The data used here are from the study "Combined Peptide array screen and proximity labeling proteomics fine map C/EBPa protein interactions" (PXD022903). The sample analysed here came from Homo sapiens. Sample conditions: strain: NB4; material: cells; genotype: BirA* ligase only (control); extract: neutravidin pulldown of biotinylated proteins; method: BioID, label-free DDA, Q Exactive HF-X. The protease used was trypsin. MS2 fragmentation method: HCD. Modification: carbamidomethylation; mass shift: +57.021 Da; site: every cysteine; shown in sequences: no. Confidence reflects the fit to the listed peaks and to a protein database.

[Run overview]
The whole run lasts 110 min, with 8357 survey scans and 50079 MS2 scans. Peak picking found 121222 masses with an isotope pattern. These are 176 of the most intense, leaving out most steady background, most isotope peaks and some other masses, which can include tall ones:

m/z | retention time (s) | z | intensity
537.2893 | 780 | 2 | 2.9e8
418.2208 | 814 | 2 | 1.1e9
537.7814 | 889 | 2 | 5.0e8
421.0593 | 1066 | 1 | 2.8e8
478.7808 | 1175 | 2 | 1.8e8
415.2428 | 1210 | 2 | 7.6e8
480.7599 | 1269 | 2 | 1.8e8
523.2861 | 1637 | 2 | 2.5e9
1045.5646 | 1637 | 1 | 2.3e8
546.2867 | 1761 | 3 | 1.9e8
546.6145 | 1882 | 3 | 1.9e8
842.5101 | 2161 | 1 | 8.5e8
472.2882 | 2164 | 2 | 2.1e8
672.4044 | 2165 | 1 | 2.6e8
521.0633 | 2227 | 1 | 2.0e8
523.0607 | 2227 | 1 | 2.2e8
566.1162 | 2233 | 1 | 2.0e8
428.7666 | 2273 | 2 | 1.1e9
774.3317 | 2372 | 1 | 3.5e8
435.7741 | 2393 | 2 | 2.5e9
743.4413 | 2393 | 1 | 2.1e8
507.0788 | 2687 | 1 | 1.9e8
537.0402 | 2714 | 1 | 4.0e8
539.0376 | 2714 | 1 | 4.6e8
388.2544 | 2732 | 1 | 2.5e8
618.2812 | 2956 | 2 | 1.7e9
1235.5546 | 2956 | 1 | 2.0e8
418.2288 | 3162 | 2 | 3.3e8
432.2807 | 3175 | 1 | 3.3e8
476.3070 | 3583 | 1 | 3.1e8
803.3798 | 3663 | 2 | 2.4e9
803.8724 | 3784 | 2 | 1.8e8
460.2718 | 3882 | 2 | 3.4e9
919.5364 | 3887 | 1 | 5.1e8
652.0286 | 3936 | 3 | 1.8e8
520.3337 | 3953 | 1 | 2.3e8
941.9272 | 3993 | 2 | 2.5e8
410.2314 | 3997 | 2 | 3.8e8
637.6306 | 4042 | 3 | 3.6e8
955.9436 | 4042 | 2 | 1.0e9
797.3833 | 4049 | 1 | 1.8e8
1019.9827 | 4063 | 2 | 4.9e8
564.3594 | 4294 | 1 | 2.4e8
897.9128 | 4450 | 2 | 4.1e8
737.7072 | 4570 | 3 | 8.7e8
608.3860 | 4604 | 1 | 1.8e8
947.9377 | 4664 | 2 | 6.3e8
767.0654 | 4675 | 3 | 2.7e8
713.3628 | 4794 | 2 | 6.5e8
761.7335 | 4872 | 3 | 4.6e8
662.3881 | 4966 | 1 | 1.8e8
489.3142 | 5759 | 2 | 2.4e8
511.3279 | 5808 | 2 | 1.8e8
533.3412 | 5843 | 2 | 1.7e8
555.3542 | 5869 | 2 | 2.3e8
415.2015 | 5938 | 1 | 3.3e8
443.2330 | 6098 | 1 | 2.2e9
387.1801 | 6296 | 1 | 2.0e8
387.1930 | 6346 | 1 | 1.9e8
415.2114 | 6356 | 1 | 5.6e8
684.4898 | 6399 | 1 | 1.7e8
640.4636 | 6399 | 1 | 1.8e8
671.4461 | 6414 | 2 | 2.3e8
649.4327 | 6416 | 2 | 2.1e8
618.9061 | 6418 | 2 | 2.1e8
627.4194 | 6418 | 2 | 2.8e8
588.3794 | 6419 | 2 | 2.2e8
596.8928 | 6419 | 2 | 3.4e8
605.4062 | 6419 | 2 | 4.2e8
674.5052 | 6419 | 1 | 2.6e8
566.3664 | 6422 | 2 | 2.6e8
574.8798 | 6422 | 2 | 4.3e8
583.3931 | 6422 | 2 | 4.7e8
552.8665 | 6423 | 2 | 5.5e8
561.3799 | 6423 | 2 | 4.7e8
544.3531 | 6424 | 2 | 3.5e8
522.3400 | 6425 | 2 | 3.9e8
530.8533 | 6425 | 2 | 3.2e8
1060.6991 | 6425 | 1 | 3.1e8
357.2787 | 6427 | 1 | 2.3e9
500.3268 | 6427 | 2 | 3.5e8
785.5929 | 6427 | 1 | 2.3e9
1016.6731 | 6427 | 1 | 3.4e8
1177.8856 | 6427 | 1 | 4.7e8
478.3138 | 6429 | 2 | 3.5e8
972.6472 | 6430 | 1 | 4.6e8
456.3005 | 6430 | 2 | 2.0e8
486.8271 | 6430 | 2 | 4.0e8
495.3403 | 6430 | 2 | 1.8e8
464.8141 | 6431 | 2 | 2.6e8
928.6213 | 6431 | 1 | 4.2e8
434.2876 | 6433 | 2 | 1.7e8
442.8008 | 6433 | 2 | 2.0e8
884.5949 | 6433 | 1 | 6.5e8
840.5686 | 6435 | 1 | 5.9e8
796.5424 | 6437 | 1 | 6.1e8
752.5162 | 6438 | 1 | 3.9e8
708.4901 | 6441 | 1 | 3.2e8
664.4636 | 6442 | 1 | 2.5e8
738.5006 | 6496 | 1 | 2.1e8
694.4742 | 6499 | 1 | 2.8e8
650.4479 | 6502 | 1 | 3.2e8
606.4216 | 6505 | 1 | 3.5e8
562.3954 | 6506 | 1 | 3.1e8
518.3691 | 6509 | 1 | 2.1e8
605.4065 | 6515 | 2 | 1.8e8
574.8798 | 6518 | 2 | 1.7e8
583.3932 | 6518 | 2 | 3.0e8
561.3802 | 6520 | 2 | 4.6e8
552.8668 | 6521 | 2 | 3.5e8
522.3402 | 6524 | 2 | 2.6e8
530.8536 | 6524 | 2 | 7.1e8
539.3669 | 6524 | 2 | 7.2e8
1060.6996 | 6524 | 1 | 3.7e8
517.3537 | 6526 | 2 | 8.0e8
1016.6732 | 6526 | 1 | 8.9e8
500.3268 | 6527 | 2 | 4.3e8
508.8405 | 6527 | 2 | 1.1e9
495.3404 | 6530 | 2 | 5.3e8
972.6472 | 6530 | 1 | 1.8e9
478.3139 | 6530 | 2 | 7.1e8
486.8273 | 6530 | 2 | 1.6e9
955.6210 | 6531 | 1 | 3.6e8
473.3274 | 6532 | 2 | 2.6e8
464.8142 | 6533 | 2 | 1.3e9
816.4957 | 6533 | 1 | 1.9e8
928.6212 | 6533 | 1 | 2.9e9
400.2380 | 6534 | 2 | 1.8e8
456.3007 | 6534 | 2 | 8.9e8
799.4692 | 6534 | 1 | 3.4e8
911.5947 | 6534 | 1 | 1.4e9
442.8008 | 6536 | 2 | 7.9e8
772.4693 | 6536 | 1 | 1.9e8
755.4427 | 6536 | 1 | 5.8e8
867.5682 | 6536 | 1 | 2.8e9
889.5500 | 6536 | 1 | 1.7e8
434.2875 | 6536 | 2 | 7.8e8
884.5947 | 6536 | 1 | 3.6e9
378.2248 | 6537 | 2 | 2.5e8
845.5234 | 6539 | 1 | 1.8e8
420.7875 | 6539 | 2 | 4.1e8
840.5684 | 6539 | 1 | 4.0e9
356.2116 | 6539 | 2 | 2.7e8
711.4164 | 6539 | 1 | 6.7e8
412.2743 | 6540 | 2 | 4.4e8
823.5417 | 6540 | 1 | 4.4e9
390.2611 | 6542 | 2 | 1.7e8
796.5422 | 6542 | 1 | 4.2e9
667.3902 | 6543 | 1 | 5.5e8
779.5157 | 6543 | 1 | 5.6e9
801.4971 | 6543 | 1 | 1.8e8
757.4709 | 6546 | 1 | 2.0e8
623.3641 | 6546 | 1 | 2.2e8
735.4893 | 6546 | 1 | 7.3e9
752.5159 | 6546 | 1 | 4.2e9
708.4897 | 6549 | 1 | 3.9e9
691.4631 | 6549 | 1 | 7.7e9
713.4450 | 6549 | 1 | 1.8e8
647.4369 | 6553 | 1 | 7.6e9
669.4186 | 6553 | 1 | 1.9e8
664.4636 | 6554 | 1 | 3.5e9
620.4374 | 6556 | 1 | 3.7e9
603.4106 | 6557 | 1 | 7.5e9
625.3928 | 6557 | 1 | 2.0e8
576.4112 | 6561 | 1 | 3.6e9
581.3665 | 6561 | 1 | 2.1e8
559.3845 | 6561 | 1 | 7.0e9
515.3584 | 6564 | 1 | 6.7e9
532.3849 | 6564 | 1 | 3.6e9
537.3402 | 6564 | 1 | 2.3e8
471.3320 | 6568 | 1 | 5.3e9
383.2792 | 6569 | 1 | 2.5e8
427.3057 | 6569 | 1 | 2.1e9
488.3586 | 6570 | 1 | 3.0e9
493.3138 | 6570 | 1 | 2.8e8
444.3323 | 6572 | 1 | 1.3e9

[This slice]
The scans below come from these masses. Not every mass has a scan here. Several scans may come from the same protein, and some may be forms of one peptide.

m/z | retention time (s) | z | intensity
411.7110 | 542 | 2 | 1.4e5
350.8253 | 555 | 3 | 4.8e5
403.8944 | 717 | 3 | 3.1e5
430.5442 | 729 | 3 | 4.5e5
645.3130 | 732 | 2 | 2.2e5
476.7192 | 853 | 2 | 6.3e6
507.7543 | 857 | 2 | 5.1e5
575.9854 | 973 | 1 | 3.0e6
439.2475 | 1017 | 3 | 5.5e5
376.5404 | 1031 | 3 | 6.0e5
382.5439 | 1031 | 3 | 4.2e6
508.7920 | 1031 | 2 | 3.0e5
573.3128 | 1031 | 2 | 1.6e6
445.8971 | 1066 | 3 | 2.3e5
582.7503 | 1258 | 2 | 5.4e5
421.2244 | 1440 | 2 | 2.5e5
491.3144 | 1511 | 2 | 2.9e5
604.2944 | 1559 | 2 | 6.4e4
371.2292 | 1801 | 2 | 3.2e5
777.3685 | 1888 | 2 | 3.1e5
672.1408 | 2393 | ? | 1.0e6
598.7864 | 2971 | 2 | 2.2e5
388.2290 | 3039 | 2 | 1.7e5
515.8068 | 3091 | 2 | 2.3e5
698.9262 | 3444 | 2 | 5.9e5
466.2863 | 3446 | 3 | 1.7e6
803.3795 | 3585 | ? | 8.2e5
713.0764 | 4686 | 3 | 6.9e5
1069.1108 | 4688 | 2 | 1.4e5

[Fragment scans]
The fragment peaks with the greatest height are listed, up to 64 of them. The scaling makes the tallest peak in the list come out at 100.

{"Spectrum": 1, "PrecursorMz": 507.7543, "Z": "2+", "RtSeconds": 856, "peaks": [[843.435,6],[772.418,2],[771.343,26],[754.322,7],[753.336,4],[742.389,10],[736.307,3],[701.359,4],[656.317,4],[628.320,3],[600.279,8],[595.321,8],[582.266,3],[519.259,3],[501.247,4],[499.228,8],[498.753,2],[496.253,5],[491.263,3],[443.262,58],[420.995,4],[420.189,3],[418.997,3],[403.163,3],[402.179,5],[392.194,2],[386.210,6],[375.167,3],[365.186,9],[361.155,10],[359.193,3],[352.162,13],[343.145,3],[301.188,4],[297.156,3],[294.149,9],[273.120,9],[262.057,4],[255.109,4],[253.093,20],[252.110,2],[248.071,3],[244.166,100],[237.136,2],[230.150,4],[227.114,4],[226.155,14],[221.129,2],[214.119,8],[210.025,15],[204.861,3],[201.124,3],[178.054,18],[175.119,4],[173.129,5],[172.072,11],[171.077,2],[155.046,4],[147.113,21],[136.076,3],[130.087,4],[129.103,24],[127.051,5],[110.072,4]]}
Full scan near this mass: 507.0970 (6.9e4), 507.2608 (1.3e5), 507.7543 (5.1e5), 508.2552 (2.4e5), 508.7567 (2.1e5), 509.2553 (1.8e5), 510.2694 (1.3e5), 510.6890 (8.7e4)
ID: GNTFVHDPK, probability 99%
From: DNA repair protein RAD50 (RAD50, Q92878)
Fragment annotation:
y1: 147.113
y2: 244.166
y3: 359.193
y4: 496.253
y5: 595.321
y6: 742.389
y7: 843.435
b2: 172.072
b3: 273.120
b4: 420.189
b5: 519.259
b6: 656.317
b7: 771.343
y1-H2O: 129.103
y1-NH3: 130.087
y2-H2O: 226.155
b2-NH3: 155.046
b3-H2O: 255.109
b4-H2O: 402.179
b4-NH3: 403.163
b5-H2O: 501.247
b7-H2O: 753.336
b7-NH3: 754.322
a4: 392.194
a5: 491.263
a6: 628.320
precursor-H2O^2+: 498.753
internal VH: 237.136
internal HD: 253.093
internal VHD: 352.162
internal FVHD: 499.228
Imm-H: 110.072

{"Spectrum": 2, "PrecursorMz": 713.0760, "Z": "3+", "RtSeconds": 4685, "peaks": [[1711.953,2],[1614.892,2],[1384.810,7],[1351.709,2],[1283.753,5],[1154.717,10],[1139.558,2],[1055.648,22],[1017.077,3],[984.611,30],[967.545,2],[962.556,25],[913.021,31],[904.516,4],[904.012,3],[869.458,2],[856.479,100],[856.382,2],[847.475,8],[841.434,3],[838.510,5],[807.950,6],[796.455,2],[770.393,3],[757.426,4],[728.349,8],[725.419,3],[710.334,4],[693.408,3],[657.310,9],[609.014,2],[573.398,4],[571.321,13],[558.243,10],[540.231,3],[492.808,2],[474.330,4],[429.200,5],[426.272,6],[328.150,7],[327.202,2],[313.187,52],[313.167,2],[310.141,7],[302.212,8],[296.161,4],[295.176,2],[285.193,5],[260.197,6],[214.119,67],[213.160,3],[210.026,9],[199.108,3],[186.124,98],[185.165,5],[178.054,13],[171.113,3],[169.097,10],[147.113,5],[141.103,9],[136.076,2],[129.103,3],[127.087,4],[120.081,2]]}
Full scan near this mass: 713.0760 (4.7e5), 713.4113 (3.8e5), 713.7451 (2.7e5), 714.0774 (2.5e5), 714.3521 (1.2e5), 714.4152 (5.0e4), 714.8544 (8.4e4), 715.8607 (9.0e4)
ID: NVVLPTETEVAPAKDVTLLK, probability 99%
From: Microtubule-associated protein 4 (MAP4, P27816)
Fragment annotation:
y1: 147.113
y2: 260.197
y4: 474.330
y5: 573.398
y9: 984.611
y9^2+: 492.808
y10: 1055.648
y11: 1154.717
y12: 1283.753
y13: 1384.810
y14^2+: 757.426
y15: 1614.892
y15^2+: 807.950
y16: 1711.953
y16^2+: 856.479
y17^2+: 913.021
y17^3+: 609.014
y18^2+: 962.556
b2: 214.119
b3: 313.187
b4: 426.272
y1-H2O: 129.103
y16-H2O^2+: 847.475
y17-H2O^2+: 904.012
y17-NH3^2+: 904.516
b3-H2O: 295.176
b3-NH3: 296.161
a2: 186.124
a3: 285.193
internal AP-CO: 141.103
internal AP: 169.097
internal VA: 171.113
internal VL-CO: 185.165
internal PT: 199.108
internal VL: 213.160
internal PTE-H2O: 310.141
internal PTE: 328.150
internal PTET: 429.200
internal PTETE: 558.243
internal PTETEV: 657.310

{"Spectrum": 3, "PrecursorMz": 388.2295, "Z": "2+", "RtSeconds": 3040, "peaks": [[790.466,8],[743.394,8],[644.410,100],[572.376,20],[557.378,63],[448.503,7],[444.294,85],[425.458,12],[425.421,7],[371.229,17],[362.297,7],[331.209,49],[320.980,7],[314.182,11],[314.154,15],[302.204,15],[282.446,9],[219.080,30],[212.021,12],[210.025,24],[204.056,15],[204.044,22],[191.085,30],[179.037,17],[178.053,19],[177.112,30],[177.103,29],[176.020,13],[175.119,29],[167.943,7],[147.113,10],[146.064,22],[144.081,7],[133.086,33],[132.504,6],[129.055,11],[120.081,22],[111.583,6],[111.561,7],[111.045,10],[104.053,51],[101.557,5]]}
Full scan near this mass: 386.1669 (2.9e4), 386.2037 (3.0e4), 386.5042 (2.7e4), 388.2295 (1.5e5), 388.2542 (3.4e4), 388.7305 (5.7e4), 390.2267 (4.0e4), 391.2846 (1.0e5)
ID: MSILGVR, probability 90%
From: DNA repair protein RAD50 (RAD50, Q92878)
Fragment annotation:
y1: 175.119
y3: 331.209
y4: 444.294
y5: 557.378
y6: 644.410
b2: 219.080
y3-NH3: 314.182
b3-H2O: 314.154
a2: 191.085
internal SILG: 371.229
Imm-M: 104.053

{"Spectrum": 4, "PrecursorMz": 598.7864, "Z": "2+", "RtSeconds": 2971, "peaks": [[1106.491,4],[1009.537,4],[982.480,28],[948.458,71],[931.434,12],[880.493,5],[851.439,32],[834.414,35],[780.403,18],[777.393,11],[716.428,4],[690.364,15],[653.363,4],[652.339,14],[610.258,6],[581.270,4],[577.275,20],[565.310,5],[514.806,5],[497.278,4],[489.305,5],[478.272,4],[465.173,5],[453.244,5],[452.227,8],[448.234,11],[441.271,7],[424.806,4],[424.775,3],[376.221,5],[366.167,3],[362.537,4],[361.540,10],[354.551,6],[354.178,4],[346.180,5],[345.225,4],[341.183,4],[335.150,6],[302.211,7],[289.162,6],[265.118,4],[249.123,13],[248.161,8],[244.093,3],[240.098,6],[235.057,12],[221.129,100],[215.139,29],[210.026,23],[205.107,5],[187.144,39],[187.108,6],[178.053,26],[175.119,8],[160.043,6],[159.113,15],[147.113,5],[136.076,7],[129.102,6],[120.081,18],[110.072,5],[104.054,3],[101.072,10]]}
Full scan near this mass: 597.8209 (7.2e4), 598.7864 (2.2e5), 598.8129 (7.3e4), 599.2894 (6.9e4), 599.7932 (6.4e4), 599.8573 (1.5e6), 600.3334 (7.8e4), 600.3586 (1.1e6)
ID: TFNGSIELCR, probability 90%
From: Rho guanine nucleotide exchange factor 2 (ARHGEF2, Q92974)
Fragment annotation:
y1: 175.119
y2: 335.150
y3: 448.234
y4: 577.275
y5: 690.364
y6: 777.393
y7: 834.414
y8: 948.458
b2: 249.123
y8-NH3: 931.434
a2: 221.129
Imm-F: 120.081

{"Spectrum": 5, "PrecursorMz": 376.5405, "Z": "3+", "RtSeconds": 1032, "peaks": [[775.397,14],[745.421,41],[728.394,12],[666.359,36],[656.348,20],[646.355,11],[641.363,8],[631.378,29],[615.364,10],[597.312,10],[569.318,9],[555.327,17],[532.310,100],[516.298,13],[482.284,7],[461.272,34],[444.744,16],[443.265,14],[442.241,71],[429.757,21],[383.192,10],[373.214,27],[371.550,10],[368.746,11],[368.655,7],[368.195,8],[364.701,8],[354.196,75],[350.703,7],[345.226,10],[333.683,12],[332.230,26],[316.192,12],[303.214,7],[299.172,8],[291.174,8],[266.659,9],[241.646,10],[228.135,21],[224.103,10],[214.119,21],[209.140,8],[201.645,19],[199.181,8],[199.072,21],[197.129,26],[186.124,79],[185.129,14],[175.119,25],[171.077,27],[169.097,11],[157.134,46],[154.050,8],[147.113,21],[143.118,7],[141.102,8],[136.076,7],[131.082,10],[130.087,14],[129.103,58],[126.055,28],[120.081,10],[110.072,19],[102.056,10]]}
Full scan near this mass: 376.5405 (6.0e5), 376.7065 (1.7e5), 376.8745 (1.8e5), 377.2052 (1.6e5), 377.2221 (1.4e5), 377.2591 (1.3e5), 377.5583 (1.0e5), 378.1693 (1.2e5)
ID: E[-18.0106]SAINVAEGKK, probability 45%; ES[-18.0106]AINVAEGKK, probability 40%
From: Stomatin-like protein 2, mitochondrial (STOML2, Q9UJZ1)
Fragment annotation (top candidate):
y1: 147.113
y3: 332.230
y4: 461.272
y5: 532.310
y5^2+: 266.659
y6: 631.378
y6^2+: 316.192
y7: 745.421
y7^2+: 373.214
y8^2+: 429.757
b2: 199.072
b4: 383.192
y1-H2O: 129.103
y1-NH3: 130.087
y4-H2O: 443.265
y7-NH3: 728.394
y7-NH3^2+: 364.701
a2: 171.077
internal AIN: 299.172
Imm-E: 102.056

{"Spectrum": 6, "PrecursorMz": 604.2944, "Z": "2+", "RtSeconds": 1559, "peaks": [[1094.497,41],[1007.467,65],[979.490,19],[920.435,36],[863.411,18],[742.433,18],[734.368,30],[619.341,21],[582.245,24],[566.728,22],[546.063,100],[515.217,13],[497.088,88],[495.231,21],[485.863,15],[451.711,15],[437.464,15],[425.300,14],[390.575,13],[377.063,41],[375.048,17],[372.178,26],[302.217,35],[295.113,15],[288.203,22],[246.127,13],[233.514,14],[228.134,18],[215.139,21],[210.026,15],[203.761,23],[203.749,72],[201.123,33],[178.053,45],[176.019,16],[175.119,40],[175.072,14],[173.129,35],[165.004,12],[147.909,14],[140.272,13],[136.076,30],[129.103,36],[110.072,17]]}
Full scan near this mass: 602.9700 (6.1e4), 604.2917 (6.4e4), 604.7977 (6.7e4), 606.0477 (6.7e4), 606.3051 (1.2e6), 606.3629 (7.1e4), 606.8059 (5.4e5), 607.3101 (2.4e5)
ID: LSSGEDTTELR, probability 99%
From: RNA-binding protein 27 (RBM27, Q9P2N5)
Fragment annotation:
y1: 175.119
y2: 288.203
y5: 619.341
y6: 734.368
y7: 863.411
y8: 920.435
y9: 1007.467
y10: 1094.497
b2: 201.123
y8-H2O^2+: 451.711
y9-H2O^2+: 495.231
a2: 173.129

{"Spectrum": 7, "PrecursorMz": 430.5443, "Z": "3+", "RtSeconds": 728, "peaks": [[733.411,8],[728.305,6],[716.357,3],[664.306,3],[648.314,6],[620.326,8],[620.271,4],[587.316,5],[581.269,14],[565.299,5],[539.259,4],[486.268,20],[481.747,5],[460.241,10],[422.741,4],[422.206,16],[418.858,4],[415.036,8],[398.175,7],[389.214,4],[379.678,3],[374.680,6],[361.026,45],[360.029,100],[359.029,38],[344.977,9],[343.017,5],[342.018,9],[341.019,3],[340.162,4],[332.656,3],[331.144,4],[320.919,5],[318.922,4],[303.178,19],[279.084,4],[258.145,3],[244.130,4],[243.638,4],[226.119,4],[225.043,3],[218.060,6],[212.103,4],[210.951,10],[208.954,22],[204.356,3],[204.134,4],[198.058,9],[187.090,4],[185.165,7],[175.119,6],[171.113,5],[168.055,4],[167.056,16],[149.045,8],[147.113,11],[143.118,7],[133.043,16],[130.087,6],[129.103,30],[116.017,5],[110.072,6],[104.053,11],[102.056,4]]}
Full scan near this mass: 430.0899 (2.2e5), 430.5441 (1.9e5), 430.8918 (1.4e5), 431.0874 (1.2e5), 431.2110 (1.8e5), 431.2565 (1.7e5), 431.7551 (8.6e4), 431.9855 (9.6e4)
ID: CGLDKETPNQK, probability 90%
From: Deubiquitinase MYSM1 (MYSM1, Q5VVJ2)
Fragment annotation:
y1: 147.113
y3: 389.214
y4: 486.268
y4^2+: 243.638
y5: 587.316
y6: 716.357
y10^2+: 565.299
b2: 218.060
b3: 331.144
y1-H2O: 129.103
y1-NH3: 130.087
y2-NH3: 258.145
a1: 133.043
Imm-E: 102.056

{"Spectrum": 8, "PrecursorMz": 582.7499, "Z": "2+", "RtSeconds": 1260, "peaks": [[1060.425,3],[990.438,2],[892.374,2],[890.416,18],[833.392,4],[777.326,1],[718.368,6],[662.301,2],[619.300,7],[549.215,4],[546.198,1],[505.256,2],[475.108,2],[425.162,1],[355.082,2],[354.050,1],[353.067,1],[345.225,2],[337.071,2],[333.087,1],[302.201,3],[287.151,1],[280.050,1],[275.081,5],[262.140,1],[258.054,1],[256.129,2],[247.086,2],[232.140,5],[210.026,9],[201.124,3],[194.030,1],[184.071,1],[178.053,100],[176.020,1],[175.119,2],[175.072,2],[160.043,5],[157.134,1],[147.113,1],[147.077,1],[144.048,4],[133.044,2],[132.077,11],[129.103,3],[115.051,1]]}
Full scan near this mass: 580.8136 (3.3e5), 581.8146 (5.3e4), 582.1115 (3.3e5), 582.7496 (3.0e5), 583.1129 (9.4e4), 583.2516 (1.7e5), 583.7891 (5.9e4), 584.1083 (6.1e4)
ID: NCGDVNCIGR, probability 99%
From: Deubiquitinase MYSM1 (MYSM1, Q5VVJ2)
Fragment annotation:
y1: 175.119
y2: 232.140
y3: 345.225
y4: 505.256
y5: 619.300
y6: 718.368
y7: 833.392
y8: 890.416
b2: 275.081
b5: 546.198
b2-NH3: 258.054
a2: 247.086
internal CGD: 333.087
Imm-C(cam): 133.044

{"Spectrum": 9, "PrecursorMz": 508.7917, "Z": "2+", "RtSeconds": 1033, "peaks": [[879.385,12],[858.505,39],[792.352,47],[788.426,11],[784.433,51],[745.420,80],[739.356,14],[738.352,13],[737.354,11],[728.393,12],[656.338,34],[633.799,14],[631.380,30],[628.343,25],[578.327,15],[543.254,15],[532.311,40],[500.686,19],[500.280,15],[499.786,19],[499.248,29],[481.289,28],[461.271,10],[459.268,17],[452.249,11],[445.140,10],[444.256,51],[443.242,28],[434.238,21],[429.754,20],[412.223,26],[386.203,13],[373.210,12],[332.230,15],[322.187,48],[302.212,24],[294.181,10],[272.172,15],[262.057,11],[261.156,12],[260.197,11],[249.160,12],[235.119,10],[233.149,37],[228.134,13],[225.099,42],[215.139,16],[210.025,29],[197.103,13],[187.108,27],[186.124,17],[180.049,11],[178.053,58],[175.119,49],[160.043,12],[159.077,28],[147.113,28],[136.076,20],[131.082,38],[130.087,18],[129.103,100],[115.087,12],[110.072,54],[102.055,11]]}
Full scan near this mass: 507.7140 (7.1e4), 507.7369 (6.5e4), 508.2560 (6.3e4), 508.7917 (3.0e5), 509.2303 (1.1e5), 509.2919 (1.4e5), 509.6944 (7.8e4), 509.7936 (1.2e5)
ID: SAINVAEGKK, probability 99%
From: Stomatin-like protein 2, mitochondrial (STOML2, Q9UJZ1)
Fragment annotation:
y1: 147.113
y3: 332.230
y4: 461.271
y5: 532.311
y6: 631.380
y7: 745.420
y7^2+: 373.210
y8: 858.505
y8^2+: 429.754
b2: 159.077
b4: 386.203
y1-H2O: 129.103
y1-NH3: 130.087
y7-NH3: 728.393
a2: 131.082
precursor-H2O^2+: 499.786
precursor-NH3^2+: 500.280
Imm-E: 102.055

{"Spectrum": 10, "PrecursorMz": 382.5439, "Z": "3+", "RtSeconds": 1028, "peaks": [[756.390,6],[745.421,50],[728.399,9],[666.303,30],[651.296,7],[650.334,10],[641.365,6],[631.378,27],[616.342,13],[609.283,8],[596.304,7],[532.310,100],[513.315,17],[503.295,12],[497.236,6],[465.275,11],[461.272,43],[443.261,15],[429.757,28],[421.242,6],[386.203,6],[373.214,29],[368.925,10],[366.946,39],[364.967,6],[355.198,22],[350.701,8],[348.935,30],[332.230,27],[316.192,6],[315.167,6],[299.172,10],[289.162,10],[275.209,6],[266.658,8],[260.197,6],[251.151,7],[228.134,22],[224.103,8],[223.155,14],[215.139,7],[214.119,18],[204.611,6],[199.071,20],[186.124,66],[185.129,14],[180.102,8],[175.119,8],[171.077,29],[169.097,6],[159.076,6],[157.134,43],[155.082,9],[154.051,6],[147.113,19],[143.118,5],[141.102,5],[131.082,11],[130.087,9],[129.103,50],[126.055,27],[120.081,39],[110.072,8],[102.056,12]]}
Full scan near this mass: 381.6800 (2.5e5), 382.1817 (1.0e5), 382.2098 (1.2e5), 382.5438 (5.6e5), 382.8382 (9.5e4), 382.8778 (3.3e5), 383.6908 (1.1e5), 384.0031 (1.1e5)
Relative to scan 9, the neutral mass is about 129.04 Da heavier. The two peak together, so the shorter may have broken off the longer in the ion source. Shared peaks include that scan's y1, y3, y4, y5, y6, y7, y7^2+ and y8^2+.
ID: ESAINVAEGKK, probability 99%
From: Stomatin-like protein 2, mitochondrial (STOML2, Q9UJZ1)
Fragment annotation:
y1: 147.113
y2: 275.209
y3: 332.230
y4: 461.272
y5: 532.310
y5^2+: 266.658
y6: 631.378
y6^2+: 316.192
y7: 745.421
y7^2+: 373.214
y8^2+: 429.757
y9^2+: 465.275
y1-H2O: 129.103
y1-NH3: 130.087
y4-H2O: 443.261
y7-NH3: 728.399
y8-NH3^2+: 421.242
b2-H2O: 199.071
b5-H2O: 497.236
b6-H2O: 596.304
a1: 102.056
internal AIN: 299.172
internal EGK: 315.167
internal SAIN: 386.203

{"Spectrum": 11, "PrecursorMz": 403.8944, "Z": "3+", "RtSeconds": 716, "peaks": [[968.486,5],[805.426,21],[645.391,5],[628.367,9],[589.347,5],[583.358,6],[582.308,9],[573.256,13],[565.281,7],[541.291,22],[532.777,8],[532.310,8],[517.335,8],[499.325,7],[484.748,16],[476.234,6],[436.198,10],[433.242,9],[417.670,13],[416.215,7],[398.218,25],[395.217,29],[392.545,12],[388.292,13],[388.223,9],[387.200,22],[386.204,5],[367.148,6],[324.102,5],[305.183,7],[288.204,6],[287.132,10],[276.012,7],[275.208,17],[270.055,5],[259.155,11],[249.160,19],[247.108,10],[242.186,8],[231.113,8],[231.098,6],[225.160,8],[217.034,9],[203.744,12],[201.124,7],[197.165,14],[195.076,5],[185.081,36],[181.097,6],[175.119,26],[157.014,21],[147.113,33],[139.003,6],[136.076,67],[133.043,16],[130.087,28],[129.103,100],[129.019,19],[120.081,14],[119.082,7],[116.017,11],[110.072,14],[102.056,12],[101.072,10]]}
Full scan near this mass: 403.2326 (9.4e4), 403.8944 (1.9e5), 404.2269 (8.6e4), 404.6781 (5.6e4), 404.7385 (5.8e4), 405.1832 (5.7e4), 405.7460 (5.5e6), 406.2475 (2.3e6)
ID: KLYCQELKK, probability 99%
From: Guanine nucleotide-binding protein-like 3 (GNL3, Q9BVP2)
Fragment annotation:
y1: 147.113
y2: 275.208
y3: 388.292
y4: 517.335
y5: 645.391
y6: 805.426
y7: 968.486
y7^2+: 484.748
y8^2+: 541.291
b2: 242.186
b4: 565.281
y1-H2O: 129.103
y1-NH3: 130.087
y4-H2O: 499.325
y5-NH3: 628.367
y7-NH3^2+: 476.234
y8-NH3^2+: 532.777
b2-NH3: 225.160
b3-NH3: 388.223
precursor-NH3^3+: 398.218
Imm-Q: 101.072
Imm-E: 102.056
Imm-C(cam): 133.043
Imm-Y: 136.076

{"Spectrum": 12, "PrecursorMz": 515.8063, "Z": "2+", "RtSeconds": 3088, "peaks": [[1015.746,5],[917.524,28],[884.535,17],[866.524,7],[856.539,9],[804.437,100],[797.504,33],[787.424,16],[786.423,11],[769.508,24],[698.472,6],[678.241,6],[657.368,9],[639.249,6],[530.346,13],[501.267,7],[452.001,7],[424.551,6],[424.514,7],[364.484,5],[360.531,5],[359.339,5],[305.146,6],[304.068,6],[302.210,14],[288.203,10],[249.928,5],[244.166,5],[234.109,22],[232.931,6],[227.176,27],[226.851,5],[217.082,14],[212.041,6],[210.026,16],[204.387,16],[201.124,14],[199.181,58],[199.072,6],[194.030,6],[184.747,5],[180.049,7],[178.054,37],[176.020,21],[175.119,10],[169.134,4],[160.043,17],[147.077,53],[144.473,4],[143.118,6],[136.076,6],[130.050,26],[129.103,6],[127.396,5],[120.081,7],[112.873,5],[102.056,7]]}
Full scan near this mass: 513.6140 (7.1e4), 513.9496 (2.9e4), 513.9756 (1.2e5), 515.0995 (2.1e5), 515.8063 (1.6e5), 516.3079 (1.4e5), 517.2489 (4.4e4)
ID: ILFRPVASQ, probability 99%
From: Prohibitin 1 (PHB1, P35232)
Fragment annotation:
y1: 147.077
y2: 234.109
y3: 305.146
y5: 501.267
y6: 657.368
y7: 804.437
y8: 917.524
b2: 227.176
b4: 530.346
b7: 797.504
b8: 884.535
y1-NH3: 130.050
y2-NH3: 217.082
y7-H2O: 786.423
b8-H2O: 866.524
a2: 199.181
a7: 769.508
a8: 856.539
Imm-F: 120.081

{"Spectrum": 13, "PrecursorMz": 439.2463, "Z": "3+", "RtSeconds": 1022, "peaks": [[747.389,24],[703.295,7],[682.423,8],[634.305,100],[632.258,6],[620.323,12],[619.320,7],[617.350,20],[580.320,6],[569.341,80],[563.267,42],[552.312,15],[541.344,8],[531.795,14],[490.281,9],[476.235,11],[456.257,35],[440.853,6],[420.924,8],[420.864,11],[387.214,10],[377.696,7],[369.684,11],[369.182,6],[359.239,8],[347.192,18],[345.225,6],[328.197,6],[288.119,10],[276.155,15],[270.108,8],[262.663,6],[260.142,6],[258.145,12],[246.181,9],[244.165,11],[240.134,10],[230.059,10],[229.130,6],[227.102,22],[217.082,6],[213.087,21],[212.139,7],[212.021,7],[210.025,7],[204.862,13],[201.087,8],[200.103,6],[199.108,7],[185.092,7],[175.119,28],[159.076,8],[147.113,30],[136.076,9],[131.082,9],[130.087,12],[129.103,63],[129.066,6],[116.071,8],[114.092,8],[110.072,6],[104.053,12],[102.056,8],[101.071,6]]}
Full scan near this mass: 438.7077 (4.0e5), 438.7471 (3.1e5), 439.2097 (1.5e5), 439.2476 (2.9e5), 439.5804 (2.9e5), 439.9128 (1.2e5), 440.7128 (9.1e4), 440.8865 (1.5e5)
ID: KQAQILASEAEK, probability 99%
From: Stomatin-like protein 2, mitochondrial (STOML2, Q9UJZ1)
Fragment annotation:
y1: 147.113
y2: 276.155
y3: 347.192
y4: 476.235
y5: 563.267
y6: 634.305
y7: 747.389
b3: 328.197
b4: 456.257
b5: 569.341
b6: 682.423
y1-H2O: 129.103
y1-NH3: 130.087
y2-H2O: 258.145
b2-NH3: 240.134
b5-NH3: 552.312
a5: 541.344
internal AS-CO: 131.082
internal AS: 159.076
internal QA: 200.103
internal EA: 201.087
internal SE: 217.082
internal ASE-H2O: 270.108
internal ASE: 288.119
Imm-Q: 101.071
Imm-E: 102.056

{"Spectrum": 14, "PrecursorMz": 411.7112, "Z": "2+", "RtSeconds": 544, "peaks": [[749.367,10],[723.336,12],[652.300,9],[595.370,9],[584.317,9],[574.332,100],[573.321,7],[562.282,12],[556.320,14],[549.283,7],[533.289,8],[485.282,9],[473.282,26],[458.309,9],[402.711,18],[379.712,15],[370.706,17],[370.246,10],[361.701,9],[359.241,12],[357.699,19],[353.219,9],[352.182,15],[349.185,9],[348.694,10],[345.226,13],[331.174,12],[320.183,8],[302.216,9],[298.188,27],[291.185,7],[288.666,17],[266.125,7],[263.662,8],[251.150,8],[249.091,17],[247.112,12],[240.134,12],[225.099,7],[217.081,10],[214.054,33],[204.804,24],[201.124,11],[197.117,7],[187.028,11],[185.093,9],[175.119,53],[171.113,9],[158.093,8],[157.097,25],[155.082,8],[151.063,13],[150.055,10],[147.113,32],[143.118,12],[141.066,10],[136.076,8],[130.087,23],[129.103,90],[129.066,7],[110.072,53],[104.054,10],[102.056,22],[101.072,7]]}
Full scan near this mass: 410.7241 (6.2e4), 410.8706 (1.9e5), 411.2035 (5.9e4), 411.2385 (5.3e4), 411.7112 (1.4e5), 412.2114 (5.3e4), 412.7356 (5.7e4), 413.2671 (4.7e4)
ID: TM[+15.9949]TNALR, probability 98%
From: 26S proteasome non-ATPase regulatory subunit 3 (PSMD3, O43242)
Fragment annotation:
y1: 175.119
y3: 359.241
y4: 473.282
y5: 574.332
b2: 249.091
y1-NH3: 158.093
y5-H2O: 556.320
y6-H2O^2+: 352.182
b2-CH4SO: 185.093
precursor-CH4SO^2+: 379.712
precursor-H2O^2+: 402.711
Imm-M: 104.054

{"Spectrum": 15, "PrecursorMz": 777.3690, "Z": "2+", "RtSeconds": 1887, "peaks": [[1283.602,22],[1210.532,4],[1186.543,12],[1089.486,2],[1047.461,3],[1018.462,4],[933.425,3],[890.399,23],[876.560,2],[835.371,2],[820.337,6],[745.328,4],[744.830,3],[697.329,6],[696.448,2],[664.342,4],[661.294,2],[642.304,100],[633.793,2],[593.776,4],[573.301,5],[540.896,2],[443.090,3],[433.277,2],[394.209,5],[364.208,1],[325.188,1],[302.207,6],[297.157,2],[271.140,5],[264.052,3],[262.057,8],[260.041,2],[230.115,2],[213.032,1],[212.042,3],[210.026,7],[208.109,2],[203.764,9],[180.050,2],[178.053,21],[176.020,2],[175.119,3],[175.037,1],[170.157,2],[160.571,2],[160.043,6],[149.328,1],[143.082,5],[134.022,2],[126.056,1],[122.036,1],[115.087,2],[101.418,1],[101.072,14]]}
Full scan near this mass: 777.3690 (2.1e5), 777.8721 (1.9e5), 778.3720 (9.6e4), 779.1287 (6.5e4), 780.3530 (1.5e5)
ID: AAQPPAQPCQLCGR, probability 99%
From: Zinc finger protein 428 (ZNF428, Q96B54)
Fragment annotation:
y1: 175.119
y7: 890.399
y8: 1018.462
y9: 1089.486
y10: 1186.543
y10^2+: 593.776
y11: 1283.602
y11^2+: 642.304
b2: 143.082
b3: 271.140
b7: 664.342
y11-NH3^2+: 633.793
a2: 115.087
internal AQP: 297.157
internal AQPP: 394.209
Imm-Q: 101.072

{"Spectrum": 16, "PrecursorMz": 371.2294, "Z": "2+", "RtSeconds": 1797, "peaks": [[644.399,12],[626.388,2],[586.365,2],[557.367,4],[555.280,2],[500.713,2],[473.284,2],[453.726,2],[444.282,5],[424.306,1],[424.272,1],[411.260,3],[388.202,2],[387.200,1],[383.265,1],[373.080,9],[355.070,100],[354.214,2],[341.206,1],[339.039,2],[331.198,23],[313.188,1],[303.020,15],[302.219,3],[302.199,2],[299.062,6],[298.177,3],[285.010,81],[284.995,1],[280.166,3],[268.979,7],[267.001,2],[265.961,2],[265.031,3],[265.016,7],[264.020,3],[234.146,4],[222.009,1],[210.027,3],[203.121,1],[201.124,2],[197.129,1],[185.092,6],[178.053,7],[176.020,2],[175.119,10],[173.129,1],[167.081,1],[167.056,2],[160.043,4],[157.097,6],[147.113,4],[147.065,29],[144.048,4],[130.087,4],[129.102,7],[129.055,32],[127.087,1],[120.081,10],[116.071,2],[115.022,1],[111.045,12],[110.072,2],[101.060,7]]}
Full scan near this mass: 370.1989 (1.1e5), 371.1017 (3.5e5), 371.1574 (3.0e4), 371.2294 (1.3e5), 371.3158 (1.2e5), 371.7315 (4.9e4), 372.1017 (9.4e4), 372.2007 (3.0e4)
ID: PSILPSK, probability 99%
From: Microtubule-associated protein 4 (MAP4, P27816) (or a close relative)
Fragment annotation:
y1: 147.113
y2: 234.146
y3: 331.198
y4: 444.282
y5: 557.367
y6: 644.399
b2: 185.092
b3: 298.177
b4: 411.260
y1-H2O: 129.102
y1-NH3: 130.087
y3-H2O: 313.188
y6-H2O: 626.388
b2-H2O: 167.081
b3-H2O: 280.166
a2: 157.097
a4: 383.265

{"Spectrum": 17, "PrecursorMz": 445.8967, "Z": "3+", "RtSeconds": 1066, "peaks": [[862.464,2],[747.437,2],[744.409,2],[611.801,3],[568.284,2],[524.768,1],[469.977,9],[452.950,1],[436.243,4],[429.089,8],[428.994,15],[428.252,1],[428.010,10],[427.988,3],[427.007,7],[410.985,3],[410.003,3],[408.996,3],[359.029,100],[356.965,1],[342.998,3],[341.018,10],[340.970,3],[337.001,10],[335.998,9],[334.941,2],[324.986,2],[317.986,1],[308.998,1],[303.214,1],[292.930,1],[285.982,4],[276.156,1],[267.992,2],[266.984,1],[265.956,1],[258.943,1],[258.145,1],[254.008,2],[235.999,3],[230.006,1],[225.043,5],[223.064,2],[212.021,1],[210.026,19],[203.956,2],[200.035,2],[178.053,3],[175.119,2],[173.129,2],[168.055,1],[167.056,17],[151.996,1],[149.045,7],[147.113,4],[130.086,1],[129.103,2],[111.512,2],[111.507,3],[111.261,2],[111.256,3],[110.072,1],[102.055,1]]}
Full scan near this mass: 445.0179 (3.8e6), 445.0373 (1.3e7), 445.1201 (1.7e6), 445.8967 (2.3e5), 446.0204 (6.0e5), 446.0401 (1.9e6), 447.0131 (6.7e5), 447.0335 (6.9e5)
Relative to scan 6, the neutral mass is about 128.09 Da heavier. Moved by the same mass: that scan's y1 to 303.214 (y2 here), y5 to 747.437 (y6 here), y6 to 862.464 (y7 here).
ID: LSSGEDTTELRK, probability 90%
From: RNA-binding protein 27 (RBM27, Q9P2N5)
Fragment annotation:
y1: 147.113
y2: 303.214
y6: 747.437
y7: 862.464
y9^2+: 524.768
y10^2+: 568.284
y11^2+: 611.801
y1-H2O: 129.103
y1-NH3: 130.086
a2: 173.129
Imm-E: 102.055

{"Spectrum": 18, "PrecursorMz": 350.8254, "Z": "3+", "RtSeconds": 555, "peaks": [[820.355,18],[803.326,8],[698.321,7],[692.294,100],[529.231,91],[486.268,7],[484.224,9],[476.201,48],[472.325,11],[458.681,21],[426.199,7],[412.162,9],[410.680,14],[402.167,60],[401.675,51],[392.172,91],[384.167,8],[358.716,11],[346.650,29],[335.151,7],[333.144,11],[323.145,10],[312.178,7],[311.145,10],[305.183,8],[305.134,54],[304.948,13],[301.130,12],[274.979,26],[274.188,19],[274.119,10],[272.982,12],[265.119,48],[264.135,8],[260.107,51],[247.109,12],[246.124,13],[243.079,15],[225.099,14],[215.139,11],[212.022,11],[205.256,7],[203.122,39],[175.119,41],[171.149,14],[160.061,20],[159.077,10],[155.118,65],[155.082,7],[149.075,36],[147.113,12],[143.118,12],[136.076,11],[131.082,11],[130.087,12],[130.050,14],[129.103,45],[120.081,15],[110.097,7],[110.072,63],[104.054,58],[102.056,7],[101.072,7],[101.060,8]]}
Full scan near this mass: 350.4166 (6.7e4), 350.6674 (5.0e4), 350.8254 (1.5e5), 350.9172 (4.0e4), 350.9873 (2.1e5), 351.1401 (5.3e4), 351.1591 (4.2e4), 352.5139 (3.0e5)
ID: VMQYHGCR, probability 99%
From: Exosome complex component 10 (EXOSC10, Q01780)
Fragment annotation:
y1: 175.119
y2: 335.151
y3: 392.172
y4: 529.231
y4^2+: 265.119
y5: 692.294
y5^2+: 346.650
y6: 820.355
y6^2+: 410.680
y7^2+: 476.201
y6-NH3: 803.326
y6-NH3^2+: 402.167
a2: 203.122
internal MQ: 260.107
internal YH: 301.130
Imm-Q: 101.072
Imm-M: 104.054
Imm-H: 110.072
Imm-Y: 136.076

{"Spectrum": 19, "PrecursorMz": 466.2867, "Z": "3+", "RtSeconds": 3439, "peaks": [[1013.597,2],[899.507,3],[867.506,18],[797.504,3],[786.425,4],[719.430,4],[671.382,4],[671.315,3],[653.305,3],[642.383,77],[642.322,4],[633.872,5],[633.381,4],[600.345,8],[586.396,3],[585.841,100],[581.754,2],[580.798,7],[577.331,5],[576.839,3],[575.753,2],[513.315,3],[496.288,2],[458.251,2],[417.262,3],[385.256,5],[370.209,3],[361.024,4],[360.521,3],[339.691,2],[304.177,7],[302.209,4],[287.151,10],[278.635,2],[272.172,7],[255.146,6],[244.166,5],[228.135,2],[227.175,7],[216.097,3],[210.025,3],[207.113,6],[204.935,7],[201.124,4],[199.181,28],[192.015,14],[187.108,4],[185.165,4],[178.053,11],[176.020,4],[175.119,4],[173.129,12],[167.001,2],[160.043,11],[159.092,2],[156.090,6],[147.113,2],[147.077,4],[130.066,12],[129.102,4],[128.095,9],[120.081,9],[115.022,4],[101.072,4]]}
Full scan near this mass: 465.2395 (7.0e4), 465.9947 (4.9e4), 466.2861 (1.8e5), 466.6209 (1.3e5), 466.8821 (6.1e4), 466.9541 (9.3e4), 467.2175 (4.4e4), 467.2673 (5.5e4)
Against scan 12, the neutral mass is about 366.24 Da heavier. Shared peaks include scan 12's b2 and b7. Moved by the same mass: scan 12's y1 to 513.315 (y4 here), y2 to 600.345 (y5 here), y3 to 671.382 (y6 here), y5 to 867.506 (y8 here).
ID: ILFRPVASQLPR, probability 99%
From: Prohibitin 1 (PHB1, P35232)
Fragment annotation:
y1: 175.119
y2: 272.172
y3: 385.256
y4: 513.315
y5: 600.345
y6: 671.382
y8: 867.506
y10^2+: 585.841
y11^2+: 642.383
b2: 227.175
b7: 797.504
y2-NH3: 255.146
y4-NH3: 496.288
y10-H2O^2+: 576.839
y10-NH3^2+: 577.331
y11-H2O^2+: 633.381
y11-NH3^2+: 633.872
a2: 199.181
internal SQ: 216.097
internal FR: 304.177
internal LFR: 417.262
Imm-Q: 101.072
Imm-F: 120.081

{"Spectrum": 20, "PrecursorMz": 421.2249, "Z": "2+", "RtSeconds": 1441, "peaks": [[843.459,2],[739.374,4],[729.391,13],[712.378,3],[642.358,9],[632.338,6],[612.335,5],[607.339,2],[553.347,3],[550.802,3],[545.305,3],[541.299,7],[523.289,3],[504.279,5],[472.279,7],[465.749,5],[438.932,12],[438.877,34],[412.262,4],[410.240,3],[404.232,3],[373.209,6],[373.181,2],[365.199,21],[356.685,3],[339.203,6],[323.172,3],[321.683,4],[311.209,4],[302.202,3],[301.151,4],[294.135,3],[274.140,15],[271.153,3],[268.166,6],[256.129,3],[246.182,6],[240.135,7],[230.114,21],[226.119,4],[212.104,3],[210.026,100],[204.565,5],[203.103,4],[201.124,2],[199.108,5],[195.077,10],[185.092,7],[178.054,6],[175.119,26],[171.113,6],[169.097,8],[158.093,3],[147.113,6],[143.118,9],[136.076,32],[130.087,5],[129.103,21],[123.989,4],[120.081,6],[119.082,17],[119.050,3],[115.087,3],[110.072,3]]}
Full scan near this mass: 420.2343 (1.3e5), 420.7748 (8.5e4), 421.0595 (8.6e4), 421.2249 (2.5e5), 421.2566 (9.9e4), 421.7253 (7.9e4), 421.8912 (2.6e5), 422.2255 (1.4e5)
ID: TQAPAVATT[-18.0106], probability 20%; TQAPAVAT[-18.0106]T, probability 20%
From: Small ribosomal subunit protein uS5 (RPS2, P15880), if the peptide is right
Fragment annotation (top candidate):
y2: 203.103
y3: 274.140
y4: 373.209
y6: 541.299
y7: 612.335
b2: 230.114
b3: 301.151
y2-H2O: 185.092
y3-H2O: 256.129
y6-H2O: 523.289
b2-H2O: 212.104

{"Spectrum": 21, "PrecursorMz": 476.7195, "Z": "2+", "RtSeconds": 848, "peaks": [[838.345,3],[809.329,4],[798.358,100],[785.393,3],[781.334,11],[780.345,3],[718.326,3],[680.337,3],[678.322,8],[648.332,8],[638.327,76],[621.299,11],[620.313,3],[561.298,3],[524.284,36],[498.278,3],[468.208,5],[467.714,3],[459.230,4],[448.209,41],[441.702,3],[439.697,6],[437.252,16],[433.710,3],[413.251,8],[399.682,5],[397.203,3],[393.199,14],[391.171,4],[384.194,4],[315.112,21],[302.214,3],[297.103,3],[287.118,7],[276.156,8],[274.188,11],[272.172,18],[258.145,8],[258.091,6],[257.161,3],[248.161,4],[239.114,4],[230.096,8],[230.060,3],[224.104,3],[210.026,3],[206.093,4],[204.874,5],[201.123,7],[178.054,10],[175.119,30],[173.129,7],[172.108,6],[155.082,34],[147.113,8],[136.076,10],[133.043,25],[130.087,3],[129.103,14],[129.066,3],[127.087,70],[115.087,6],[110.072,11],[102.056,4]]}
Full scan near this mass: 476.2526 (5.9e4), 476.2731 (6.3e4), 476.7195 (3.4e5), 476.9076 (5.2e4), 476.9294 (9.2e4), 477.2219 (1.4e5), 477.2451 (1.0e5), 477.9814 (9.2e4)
ID: GPCNSYVR, probability 99%
Fragment annotation:
y1: 175.119
y2: 274.188
y3: 437.252
y4: 524.284
y5: 638.327
y6: 798.358
y6^2+: 399.682
y7^2+: 448.209
b2: 155.082
b3: 315.112
y2-NH3: 257.161
y5-H2O: 620.313
y5-NH3: 621.299
y6-H2O: 780.345
y6-NH3: 781.334
y6-NH3^2+: 391.171
y7-NH3^2+: 439.697
b3-H2O: 297.103
a2: 127.087
a3: 287.118
precursor-H2O^2+: 467.714
precursor-NH3^2+: 468.208
internal PC-CO: 230.096
internal PC: 258.091
Imm-C(cam): 133.043
Imm-Y: 136.076

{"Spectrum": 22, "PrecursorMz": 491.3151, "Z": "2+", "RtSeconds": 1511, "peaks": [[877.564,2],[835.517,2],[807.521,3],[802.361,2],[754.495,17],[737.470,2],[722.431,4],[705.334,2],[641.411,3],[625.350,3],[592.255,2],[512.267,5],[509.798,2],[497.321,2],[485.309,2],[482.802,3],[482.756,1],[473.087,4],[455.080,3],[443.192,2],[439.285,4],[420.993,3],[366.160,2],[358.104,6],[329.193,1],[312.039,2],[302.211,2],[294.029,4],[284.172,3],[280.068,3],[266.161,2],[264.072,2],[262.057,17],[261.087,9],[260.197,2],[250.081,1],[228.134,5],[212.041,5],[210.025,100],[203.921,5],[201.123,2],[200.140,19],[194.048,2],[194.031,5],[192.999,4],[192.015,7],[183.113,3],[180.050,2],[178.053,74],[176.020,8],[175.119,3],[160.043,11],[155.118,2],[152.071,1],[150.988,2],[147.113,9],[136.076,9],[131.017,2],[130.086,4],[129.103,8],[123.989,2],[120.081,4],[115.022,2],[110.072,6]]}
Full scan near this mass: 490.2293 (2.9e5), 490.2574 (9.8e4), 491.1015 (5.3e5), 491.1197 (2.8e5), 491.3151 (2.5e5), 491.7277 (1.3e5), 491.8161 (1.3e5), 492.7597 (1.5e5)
ID: NIIRPQLK, probability 99%
From: Exosome complex component 10 (EXOSC10, Q01780)
Fragment annotation:
y1: 147.113
y2: 260.197
y4: 485.309
y5: 641.411
y6: 754.495
b2: 228.134
b4: 497.321
b6: 722.431
b7: 835.517
y1-H2O: 129.103
y1-NH3: 130.086
y6-NH3: 737.470
a2: 200.140
a7: 807.521
precursor-NH3^2+: 482.802

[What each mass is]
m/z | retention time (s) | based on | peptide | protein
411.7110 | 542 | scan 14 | TM[+15.9949]TNALR | PSMD3
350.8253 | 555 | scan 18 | VMQYHGCR | EXOSC10
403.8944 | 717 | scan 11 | KLYCQELKK | GNL3
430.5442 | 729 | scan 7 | CGLDKETPNQK | MYSM1
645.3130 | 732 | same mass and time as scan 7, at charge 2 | CGLDKETPNQK | MYSM1
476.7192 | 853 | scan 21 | GPCNSYVR | -
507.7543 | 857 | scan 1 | GNTFVHDPK | RAD50
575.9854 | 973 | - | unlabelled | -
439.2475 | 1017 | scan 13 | KQAQILASEAEK | STOML2
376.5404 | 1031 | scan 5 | E[-18.0106]SAINVAEGKK (site uncertain) | STOML2
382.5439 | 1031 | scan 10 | ESAINVAEGKK | STOML2
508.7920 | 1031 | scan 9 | SAINVAEGKK | STOML2
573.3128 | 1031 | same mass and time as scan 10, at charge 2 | ESAINVAEGKK | STOML2
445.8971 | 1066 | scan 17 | LSSGEDTTELRK | RBM27
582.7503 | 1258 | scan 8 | NCGDVNCIGR | MYSM1
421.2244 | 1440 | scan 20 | TQAPAVATT[-18.0106] (only a guess) | RPS2, if the peptide is right
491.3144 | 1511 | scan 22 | NIIRPQLK | EXOSC10
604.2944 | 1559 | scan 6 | LSSGEDTTELR | RBM27
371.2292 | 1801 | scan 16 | PSILPSK | MAP4 (or a close relative)
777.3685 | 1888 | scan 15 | AAQPPAQPCQLCGR | ZNF428
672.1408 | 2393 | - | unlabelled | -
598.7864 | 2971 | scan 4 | TFNGSIELCR | ARHGEF2
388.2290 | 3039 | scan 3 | MSILGVR | RAD50
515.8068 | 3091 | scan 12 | ILFRPVASQ | PHB1
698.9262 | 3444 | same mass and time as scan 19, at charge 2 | ILFRPVASQLPR | PHB1
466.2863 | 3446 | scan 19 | ILFRPVASQLPR | PHB1
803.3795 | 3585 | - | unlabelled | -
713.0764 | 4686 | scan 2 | NVVLPTETEVAPAKDVTLLK | MAP4
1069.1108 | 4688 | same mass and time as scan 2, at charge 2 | NVVLPTETEVAPAKDVTLLK | MAP4

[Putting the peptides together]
- Scans 1 and 3: 2 peptides of DNA repair protein RAD50 (RAD50, Q92878). These scans cover residues 7-13 and 63-71 of its 1312 residues.
- Scans 2 and 16: 2 peptides of Microtubule-associated protein 4 (MAP4, P27816). These scans cover residues 333-352 and 763-769 of its 1152 residues. 1 of the peptides could also come from a close relative.
- Scans 5, 9, 10 and 13: 3 peptides of Stomatin-like protein 2, mitochondrial (STOML2, Q9UJZ1). These scans cover residues 212-233 of its 356 residues.
- Scans 6 and 17: 2 peptides of RNA-binding protein 27 (RBM27, Q9P2N5). These scans cover residues 913-924 of its 1060 residues.
- Scans 7 and 8: 2 peptides of Deubiquitinase MYSM1 (MYSM1, Q5VVJ2). These scans cover residues 169-179 and 439-448 of its 828 residues.
- Scans 12 and 19: 2 peptides of Prohibitin 1 (PHB1, P35232). These scans cover residues 94-105 of its 272 residues.
- Scans 18 and 22: 2 peptides of Exosome complex component 10 (EXOSC10, Q01780). These scans cover residues 87-94 and 179-186 of its 885 residues.